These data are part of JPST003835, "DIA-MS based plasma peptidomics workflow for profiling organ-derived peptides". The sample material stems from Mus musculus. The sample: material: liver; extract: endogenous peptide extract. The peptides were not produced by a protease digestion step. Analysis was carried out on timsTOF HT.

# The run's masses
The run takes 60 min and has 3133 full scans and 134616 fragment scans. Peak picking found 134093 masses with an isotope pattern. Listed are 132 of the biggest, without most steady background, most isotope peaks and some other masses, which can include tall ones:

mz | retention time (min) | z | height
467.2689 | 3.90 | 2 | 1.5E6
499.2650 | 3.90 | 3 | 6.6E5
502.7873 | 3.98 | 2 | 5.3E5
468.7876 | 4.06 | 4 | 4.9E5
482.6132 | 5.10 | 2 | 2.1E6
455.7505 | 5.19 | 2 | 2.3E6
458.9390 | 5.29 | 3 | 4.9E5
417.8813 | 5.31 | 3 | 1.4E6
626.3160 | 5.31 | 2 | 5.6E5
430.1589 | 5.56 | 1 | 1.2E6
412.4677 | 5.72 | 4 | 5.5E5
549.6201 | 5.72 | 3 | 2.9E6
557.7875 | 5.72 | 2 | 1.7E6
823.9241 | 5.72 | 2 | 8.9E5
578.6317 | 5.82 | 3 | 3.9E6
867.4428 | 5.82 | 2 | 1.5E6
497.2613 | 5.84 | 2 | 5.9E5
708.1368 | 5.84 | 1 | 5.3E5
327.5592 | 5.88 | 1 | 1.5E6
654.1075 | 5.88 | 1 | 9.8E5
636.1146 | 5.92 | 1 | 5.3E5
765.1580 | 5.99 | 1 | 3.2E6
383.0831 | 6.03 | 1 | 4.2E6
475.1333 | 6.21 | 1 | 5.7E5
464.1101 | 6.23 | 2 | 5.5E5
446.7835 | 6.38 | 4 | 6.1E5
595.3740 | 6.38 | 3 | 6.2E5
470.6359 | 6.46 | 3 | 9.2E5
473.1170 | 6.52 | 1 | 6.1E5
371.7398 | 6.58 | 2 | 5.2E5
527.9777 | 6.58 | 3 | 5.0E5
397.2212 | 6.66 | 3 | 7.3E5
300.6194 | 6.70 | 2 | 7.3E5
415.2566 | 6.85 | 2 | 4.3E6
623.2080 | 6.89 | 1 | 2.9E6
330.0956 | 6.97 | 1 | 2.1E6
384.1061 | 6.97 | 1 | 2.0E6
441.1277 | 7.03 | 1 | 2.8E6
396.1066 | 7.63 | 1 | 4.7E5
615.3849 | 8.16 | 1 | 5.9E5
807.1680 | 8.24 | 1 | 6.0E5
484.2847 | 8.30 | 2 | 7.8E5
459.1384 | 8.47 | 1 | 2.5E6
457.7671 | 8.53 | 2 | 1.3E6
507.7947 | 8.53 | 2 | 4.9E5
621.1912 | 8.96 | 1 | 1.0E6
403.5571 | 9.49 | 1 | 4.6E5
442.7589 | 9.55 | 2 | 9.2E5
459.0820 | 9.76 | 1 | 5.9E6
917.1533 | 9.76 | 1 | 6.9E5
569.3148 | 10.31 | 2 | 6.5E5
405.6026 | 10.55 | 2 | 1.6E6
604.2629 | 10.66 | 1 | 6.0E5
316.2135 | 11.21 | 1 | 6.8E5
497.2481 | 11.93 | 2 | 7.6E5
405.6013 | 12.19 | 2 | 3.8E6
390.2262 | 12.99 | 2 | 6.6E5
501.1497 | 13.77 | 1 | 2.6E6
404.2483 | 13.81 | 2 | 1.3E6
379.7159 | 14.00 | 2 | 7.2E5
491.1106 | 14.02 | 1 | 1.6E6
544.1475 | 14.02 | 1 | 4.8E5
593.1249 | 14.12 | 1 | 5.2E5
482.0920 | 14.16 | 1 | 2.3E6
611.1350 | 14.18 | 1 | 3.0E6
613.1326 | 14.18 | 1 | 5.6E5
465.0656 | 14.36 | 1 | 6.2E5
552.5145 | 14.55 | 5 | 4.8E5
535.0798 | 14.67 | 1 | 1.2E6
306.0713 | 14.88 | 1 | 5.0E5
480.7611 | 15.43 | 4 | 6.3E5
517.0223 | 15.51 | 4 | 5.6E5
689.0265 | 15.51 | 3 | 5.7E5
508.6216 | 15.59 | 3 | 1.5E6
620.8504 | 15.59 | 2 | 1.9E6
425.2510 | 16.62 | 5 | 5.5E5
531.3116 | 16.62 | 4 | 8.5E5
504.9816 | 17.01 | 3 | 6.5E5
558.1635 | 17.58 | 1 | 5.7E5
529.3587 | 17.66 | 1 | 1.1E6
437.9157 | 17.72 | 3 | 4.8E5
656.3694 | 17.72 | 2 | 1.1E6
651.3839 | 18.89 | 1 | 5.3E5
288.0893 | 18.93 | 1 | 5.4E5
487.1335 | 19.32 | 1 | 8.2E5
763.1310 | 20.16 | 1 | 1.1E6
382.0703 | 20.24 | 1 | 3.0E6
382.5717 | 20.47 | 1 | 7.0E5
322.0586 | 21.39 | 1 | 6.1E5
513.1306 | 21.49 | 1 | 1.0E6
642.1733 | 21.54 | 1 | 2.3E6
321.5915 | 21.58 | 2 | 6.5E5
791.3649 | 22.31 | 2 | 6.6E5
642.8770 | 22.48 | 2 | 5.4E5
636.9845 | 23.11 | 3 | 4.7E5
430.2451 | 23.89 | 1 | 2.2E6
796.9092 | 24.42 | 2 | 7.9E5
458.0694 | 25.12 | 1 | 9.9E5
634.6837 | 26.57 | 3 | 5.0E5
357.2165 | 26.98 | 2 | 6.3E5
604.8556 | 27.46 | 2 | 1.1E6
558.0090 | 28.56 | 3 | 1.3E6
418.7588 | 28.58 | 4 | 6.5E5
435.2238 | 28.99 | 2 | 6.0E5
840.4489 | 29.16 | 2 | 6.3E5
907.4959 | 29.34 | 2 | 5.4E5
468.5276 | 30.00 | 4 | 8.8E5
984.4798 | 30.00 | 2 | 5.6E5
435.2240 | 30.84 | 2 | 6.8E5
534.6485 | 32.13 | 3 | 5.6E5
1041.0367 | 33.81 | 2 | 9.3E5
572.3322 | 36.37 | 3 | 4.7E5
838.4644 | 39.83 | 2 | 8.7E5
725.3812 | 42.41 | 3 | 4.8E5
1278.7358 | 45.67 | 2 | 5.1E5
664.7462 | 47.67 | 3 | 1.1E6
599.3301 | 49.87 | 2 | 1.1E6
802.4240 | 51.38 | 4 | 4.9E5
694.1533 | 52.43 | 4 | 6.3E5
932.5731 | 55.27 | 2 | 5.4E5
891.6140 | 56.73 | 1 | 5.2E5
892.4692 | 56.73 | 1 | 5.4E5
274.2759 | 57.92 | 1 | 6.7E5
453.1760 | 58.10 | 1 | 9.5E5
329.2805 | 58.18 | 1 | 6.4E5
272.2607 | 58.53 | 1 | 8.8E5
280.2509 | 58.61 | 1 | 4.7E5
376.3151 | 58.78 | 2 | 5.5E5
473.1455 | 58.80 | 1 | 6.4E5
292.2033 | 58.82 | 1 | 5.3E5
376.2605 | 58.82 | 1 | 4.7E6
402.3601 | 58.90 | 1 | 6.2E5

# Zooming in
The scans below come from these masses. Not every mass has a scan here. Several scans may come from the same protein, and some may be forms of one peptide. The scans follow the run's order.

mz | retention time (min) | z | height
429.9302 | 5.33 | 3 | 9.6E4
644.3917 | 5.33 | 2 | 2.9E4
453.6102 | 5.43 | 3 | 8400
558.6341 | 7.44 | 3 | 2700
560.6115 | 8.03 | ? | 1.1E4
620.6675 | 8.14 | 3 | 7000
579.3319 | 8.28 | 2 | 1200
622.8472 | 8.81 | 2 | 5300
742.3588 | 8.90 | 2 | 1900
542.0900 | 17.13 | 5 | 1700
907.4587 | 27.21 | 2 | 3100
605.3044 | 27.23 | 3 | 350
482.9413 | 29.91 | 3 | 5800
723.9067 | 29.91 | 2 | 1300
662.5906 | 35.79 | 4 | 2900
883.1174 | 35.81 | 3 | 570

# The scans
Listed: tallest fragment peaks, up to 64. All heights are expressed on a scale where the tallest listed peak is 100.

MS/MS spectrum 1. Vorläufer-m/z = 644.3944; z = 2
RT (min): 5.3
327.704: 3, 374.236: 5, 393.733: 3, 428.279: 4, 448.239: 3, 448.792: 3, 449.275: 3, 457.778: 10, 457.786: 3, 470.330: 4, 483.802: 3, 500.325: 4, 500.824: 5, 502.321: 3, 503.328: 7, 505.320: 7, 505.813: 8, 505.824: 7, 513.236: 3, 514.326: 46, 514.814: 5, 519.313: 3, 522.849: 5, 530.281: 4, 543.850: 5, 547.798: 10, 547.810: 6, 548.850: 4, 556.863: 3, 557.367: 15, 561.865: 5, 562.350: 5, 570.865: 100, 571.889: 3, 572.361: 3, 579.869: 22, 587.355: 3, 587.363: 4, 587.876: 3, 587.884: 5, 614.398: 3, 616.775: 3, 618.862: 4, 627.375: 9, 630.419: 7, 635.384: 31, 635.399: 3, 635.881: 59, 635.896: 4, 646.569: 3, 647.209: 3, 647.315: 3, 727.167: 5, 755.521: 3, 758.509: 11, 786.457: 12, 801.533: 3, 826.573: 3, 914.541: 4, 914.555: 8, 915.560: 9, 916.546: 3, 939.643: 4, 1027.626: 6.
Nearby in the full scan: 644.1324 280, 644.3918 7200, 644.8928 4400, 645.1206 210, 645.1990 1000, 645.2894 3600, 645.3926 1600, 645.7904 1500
Proposed peptide: NSATRKKKLLE (firm)
Protein: Spectrin alpha chain, non-erythrocytic 1 (Sptan1, P16546)
Peak labels: 393.733 b7++, 449.275 b8-NH3++, 457.778 b8++, 502.321 y4, 505.320 b9-H2O++, 505.813 b9-NH3++, 505.824 b9-H2O++ isotope, 513.236 b5-NH3, 514.326 b9++, 543.850 y9++, 561.865 b10-H2O++, 562.350 b10-NH3++, 570.865 b10++, 587.363 y10++, 630.419 y5, 635.384 precursor-H2O++, 635.881 precursor-NH3++, 758.509 y6, 786.457 b7, 914.555 b8, 915.560 b8 isotope, 1027.626 b9

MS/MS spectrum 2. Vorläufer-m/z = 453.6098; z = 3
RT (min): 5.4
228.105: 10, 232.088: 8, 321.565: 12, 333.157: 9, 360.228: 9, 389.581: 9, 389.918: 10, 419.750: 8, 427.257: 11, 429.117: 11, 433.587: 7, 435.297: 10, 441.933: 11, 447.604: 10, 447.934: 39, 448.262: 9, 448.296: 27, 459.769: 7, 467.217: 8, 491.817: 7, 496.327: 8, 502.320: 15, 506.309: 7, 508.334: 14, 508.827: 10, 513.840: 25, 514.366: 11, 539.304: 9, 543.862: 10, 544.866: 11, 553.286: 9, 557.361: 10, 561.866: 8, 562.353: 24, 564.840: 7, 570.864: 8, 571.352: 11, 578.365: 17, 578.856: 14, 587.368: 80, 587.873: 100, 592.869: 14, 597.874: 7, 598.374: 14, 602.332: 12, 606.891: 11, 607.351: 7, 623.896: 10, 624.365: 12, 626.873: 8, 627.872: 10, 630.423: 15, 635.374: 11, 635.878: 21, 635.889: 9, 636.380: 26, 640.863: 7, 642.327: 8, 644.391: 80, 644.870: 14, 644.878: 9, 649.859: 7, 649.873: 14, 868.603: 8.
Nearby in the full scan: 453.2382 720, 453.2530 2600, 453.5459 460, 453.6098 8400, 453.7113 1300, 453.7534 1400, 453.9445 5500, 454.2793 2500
Relative to scan 1, the neutral mass is about 71.03 Da heavier. The peaks in common include scan 1's y4, y5, y9++ and y10++.
Proposed peptide: ANSATRKKKLLE (firm)
Protein: Spectrin alpha chain, non-erythrocytic 1 (Sptan1, P16546)
Peak labels: 447.604 precursor-H2O+++, 447.934 precursor-NH3+++, 502.320 y4, 508.334 y8++, 543.862 y9++, 578.365 y10-H2O++, 578.856 y10-NH3++, 587.368 y10++, 587.873 y10++ isotope, 597.874 b11-NH3++, 630.423 y5, 635.374 y11-H2O++, 635.878 y11-NH3++, 636.380 y11-NH3++ isotope, 644.391 y11++

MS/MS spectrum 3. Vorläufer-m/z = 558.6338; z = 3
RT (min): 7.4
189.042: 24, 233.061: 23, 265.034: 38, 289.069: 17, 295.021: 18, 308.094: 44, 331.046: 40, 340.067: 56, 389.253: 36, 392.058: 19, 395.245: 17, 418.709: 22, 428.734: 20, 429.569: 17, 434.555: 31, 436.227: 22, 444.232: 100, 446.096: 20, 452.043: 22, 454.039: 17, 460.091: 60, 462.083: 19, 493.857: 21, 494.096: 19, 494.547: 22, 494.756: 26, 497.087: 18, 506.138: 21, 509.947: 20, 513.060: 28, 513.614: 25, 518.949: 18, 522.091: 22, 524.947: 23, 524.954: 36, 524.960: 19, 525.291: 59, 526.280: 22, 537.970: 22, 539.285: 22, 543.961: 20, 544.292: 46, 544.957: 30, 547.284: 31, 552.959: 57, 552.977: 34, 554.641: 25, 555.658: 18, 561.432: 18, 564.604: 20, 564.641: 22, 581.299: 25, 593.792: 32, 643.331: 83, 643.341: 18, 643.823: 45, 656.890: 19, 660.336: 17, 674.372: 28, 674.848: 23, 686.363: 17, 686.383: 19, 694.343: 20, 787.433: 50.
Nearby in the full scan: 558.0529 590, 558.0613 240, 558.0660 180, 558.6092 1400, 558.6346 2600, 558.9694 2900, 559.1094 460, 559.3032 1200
Proposed peptide: HPRRQPDTPAELRT (tentative)
Protein: Maleylacetoacetate isomerase (Gstz1, Q9WVL0), if the peptide is right
Peak labels: 389.253 y3, 444.232 b7++, 494.756 b8++, 552.959 precursor-NH3+++, 643.331 b11++, 686.383 y6, 787.433 y7

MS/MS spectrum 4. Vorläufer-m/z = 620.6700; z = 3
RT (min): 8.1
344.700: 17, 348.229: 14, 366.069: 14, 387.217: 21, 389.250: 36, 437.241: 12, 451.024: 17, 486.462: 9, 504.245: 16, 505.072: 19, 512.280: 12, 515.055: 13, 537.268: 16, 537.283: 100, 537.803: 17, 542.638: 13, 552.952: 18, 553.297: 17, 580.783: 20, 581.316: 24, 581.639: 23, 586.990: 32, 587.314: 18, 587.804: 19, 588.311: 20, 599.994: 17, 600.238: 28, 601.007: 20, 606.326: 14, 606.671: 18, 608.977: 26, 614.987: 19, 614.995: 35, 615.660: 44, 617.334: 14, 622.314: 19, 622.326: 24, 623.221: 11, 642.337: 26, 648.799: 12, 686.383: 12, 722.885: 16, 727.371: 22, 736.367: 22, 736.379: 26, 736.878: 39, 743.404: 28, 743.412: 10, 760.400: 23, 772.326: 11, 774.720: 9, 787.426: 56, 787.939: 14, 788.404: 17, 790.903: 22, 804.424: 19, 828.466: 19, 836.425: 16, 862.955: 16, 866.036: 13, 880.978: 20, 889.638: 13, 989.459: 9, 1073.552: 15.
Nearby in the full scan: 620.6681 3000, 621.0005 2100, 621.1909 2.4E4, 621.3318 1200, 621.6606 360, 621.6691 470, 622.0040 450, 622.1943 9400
Proposed peptide: VSHPRRQPDTPAELRT (good)
Protein: Maleylacetoacetate isomerase (Gstz1, Q9WVL0)
Peak labels: 389.250 y3, 537.283 b9++, 587.804 b10++, 588.311 b10++ isotope, 614.987 precursor-NH3+++, 642.337 y11++, 686.383 y6, 727.371 b13-H2O++, 736.379 b13++, 736.878 b13++ isotope, 760.400 y13-NH3++, 787.426 y7, 880.978 y15++, 1073.552 b9

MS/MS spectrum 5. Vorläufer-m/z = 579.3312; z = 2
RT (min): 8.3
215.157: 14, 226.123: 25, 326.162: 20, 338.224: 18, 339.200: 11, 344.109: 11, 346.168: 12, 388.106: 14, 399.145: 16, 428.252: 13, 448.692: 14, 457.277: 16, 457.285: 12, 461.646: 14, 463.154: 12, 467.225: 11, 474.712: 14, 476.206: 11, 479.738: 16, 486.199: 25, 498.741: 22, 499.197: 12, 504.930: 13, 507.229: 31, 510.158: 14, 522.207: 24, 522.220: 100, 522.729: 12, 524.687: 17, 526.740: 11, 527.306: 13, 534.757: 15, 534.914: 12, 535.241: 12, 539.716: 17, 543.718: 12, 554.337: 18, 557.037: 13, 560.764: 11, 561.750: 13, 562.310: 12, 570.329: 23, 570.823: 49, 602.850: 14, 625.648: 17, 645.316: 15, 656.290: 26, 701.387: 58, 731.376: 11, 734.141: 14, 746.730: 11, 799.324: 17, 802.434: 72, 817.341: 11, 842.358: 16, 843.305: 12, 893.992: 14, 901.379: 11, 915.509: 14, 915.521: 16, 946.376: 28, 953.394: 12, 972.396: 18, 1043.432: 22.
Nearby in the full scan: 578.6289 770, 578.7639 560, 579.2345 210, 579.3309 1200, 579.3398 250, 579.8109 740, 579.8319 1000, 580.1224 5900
Proposed peptide: NKITPIQSKE (good)
Protein: Adenylate kinase 4, mitochondrial (Ak4, Q9WUR9)
Peak labels: 338.224 b3-H2O, 339.200 b3-NH3, 457.277 b4, 554.337 b5, 570.329 precursor-H2O++, 570.823 precursor-NH3++, 701.387 y6, 802.434 y7, 915.509 y8

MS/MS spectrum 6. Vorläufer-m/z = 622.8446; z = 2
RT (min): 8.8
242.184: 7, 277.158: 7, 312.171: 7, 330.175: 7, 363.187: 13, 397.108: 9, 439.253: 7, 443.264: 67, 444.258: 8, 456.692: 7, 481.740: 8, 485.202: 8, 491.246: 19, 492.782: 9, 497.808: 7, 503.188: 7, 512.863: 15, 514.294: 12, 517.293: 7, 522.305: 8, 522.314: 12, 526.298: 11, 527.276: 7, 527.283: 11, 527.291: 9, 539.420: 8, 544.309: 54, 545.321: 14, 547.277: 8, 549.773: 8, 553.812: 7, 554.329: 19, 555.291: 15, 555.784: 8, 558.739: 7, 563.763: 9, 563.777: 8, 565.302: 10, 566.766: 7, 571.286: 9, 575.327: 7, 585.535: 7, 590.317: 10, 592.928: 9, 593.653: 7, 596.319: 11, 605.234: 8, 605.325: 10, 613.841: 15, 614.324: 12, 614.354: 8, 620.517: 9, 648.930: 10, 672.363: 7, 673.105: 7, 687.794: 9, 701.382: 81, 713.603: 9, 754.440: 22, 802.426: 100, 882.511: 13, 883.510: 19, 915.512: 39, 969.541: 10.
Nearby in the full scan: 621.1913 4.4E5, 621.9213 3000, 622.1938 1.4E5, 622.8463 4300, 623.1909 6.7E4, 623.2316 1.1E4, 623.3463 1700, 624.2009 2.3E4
Compared with scan 5, the neutral mass is about 87.03 Da heavier. The peaks in common include scan 5's y6, y7 and y8. Moved by the same mass: scan 5's b4 to 544.309 (b5 here).
Proposed peptide: SNKITPIQSKE (firm)
Protein: Adenylate kinase 4, mitochondrial (Ak4, Q9WUR9)
Peak labels: 242.184 int KI, 312.171 b3-H2O, 330.175 b3, 363.187 y3, 443.264 b4, 491.246 y4, 522.305 y9++, 526.298 b5-H2O, 527.283 b5-NH3, 544.309 b5, 554.329 int PIQSK, 613.841 precursor-H2O++, 614.324 precursor-NH3++, 701.382 y6, 754.440 b7, 802.426 y7, 882.511 b8, 915.512 y8, 969.541 b9

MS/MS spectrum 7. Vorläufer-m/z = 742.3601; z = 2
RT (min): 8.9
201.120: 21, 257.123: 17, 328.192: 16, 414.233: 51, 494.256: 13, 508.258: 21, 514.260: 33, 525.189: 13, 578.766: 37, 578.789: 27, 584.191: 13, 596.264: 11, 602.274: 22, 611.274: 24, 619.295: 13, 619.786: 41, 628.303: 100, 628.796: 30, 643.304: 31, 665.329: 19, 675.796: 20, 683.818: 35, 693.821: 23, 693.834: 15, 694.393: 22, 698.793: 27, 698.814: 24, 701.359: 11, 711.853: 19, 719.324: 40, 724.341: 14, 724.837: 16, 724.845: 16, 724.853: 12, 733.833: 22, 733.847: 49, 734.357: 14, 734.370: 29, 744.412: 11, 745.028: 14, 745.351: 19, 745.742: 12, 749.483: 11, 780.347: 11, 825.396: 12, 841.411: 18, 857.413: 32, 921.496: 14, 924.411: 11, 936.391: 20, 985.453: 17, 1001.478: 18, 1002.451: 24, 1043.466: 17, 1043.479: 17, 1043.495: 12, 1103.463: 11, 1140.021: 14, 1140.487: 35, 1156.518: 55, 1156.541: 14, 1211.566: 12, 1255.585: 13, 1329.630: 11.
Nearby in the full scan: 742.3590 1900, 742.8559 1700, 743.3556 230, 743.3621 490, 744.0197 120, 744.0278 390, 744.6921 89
Proposed peptide: VEVNGENVEKETH (firm)
Protein: Na(+)/H(+) exchange regulatory cofactor NHE-RF1 (Nherf1, P70441)
Peak labels: 201.120 a2, 257.123 y2, 328.192 b3, 514.260 y4, 578.766 y10++, 611.274 b6-NH3, 619.295 y11-H2O++, 619.786 y11-NH3++, 628.303 b6, 643.304 y5, 683.818 y12-H2O++, 733.847 precursor-NH3++, 841.411 b8, 985.453 y8, 1156.518 y10, 1255.585 y11

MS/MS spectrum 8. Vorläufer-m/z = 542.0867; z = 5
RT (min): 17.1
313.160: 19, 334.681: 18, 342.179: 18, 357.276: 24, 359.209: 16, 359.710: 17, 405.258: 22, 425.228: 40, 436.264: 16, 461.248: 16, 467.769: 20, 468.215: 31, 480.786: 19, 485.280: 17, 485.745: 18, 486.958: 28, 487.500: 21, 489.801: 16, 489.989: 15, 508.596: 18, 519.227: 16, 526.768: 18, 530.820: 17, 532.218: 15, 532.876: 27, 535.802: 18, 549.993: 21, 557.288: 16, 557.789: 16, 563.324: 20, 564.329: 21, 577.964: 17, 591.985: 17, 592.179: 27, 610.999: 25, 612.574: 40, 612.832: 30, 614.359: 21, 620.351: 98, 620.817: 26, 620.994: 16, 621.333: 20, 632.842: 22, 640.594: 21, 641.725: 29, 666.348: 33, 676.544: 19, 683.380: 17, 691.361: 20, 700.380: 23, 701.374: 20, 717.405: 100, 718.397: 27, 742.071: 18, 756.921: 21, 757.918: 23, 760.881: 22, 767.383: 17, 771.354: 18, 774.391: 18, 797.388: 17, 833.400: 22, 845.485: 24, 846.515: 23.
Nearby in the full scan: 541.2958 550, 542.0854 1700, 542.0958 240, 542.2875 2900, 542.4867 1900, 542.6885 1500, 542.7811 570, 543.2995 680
Proposed peptide: MKKGPNGYGFNLHSDKSKPGQFIR (good)
Protein: Na(+)/H(+) exchange regulatory cofactor NHE-RF1 (Nherf1, P70441)
Peak labels: 359.209 y6++, 530.820 y9++, 563.324 y4, 591.985 y15+++, 610.999 y16+++, 620.351 y5, 691.361 y12-H2O++, 700.380 y12++, 717.405 y6, 756.921 y13++, 845.485 y7

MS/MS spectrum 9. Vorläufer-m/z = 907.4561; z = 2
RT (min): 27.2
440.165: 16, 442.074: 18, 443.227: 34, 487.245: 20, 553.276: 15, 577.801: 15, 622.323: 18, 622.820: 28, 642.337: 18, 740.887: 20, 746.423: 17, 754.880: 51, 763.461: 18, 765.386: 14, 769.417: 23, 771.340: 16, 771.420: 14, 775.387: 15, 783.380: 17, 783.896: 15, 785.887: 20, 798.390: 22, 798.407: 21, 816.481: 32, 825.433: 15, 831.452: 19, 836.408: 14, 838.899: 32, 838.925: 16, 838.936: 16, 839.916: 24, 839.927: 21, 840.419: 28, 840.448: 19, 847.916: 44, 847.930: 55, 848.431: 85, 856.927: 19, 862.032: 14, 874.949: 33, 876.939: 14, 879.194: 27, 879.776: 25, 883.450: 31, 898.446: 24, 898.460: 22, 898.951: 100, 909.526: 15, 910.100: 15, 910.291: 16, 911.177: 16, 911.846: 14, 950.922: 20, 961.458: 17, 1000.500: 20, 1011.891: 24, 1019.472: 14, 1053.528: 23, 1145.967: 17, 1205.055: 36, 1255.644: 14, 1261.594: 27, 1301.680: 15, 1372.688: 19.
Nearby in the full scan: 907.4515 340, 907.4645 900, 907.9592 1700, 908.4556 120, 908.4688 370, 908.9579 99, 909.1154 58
Proposed peptide: (+42.01)-SGQSLTDRITAAQHSVT (good)
Protein: Phosphatidylinositol-binding clathrin assembly protein (Picalm, Q7M6Y3)
Peak labels: 443.227 y4, 553.276 y5-H2O, 577.801 b11-H2O++, 622.323 b12++, 754.880 b14++, 798.390 b15++, 838.925 b16-H2O++, 847.930 b16++, 848.431 b16++ isotope, 898.446 precursor-H2O++, 898.951 precursor-NH3++, 1000.500 b9

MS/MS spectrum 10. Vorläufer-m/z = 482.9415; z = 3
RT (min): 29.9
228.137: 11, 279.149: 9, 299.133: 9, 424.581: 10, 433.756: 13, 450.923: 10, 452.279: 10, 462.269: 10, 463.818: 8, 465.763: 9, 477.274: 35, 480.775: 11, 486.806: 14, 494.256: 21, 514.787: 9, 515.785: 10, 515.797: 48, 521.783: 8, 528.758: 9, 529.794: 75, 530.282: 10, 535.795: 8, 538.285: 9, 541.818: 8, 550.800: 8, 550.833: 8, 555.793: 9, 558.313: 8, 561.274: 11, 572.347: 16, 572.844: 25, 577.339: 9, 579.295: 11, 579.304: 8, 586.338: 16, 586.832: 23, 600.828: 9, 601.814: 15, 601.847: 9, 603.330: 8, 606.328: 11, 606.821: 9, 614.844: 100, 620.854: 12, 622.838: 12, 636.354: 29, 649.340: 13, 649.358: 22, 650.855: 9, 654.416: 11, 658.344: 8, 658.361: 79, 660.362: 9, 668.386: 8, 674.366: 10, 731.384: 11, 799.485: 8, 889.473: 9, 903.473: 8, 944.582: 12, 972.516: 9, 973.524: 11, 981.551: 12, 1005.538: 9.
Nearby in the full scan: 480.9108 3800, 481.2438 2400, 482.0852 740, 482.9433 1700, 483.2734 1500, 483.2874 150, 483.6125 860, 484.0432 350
Proposed peptide: FGAIKRADAEKQL (good)
Protein: Tyrosine-protein kinase FRK (Frk, Q922K9)
Peak labels: 465.763 b9++, 477.274 precursor-NH3+++, 529.794 y9++, 530.282 b10++, 577.339 y10-H2O++, 586.338 y10++, 649.358 b12-H2O++, 658.361 b12++

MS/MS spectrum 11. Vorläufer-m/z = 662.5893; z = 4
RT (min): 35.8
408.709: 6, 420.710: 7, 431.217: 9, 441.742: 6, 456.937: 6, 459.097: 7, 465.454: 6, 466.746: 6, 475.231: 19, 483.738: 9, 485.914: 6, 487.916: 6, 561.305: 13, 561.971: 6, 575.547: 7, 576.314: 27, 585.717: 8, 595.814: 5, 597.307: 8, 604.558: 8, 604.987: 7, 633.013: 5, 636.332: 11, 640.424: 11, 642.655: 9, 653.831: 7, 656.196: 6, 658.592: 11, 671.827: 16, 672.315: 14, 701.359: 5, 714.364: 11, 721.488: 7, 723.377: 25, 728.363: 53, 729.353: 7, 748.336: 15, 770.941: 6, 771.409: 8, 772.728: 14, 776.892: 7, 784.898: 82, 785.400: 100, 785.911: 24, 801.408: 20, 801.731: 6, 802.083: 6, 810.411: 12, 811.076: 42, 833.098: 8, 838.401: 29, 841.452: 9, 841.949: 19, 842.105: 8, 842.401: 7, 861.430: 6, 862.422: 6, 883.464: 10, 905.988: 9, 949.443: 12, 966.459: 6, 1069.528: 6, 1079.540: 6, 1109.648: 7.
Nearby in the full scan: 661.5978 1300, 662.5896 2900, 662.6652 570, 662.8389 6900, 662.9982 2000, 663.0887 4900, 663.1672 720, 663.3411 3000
Proposed peptide: APKGGSKQQSEEDLLLQDFSRNLS (good)
Protein: Translocon-associated protein subunit gamma (Ssr3, Q9DCF9)
Peak labels: 441.742 b9++, 475.231 y8-NH3++, 483.738 y8++, 485.914 b14+++, 561.305 b16+++, 576.314 y5, 671.827 b13++, 723.377 y6, 728.363 b14++, 784.898 b15++, 785.400 b15++ isotope, 810.411 b22+++, 838.401 y7, 841.452 b16++, 949.443 y8-NH3, 966.459 y8, 1079.540 y9

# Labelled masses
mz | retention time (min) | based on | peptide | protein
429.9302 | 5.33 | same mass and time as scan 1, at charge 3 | NSATRKKKLLE | Sptan1
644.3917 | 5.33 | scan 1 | NSATRKKKLLE | Sptan1
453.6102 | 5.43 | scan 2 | ANSATRKKKLLE | Sptan1
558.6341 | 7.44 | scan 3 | HPRRQPDTPAELRT (uncertain) | Gstz1, if the peptide is right
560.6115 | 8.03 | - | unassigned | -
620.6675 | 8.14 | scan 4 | VSHPRRQPDTPAELRT | Gstz1
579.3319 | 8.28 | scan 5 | NKITPIQSKE | Ak4
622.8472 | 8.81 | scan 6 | SNKITPIQSKE | Ak4
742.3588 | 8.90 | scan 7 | VEVNGENVEKETH | Nherf1
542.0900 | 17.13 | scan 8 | MKKGPNGYGFNLHSDKSKPGQFIR | Nherf1
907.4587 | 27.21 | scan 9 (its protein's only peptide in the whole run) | (+42.01)-SGQSLTDRITAAQHSVT | Picalm (rests on one peptide)
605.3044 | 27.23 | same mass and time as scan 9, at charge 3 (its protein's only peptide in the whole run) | (+42.01)-SGQSLTDRITAAQHSVT | Picalm (rests on one peptide)
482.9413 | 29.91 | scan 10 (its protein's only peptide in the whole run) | FGAIKRADAEKQL | Frk (rests on one peptide)
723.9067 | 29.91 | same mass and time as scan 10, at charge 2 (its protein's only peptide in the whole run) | FGAIKRADAEKQL | Frk (rests on one peptide)
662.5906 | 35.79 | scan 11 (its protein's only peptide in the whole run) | APKGGSKQQSEEDLLLQDFSRNLS | Ssr3 (rests on one peptide)
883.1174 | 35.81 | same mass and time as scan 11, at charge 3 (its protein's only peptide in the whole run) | APKGGSKQQSEEDLLLQDFSRNLS | Ssr3 (rests on one peptide)

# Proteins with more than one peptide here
- Scans 1 and 2: 2 peptides of Spectrin alpha chain, non-erythrocytic 1 (Sptan1, P16546). These scans cover residues 2070-2081 of its 2472 residues.
- Scans 5 and 6: 2 peptides of Adenylate kinase 4, mitochondrial (Ak4, Q9WUR9). These scans cover residues 211-221 of its 223 residues.
- Scans 7 and 8: 2 peptides of Na(+)/H(+) exchange regulatory cofactor NHE-RF1 (Nherf1, P70441). These scans cover residues 60-72 and 152-175 of its 355 residues.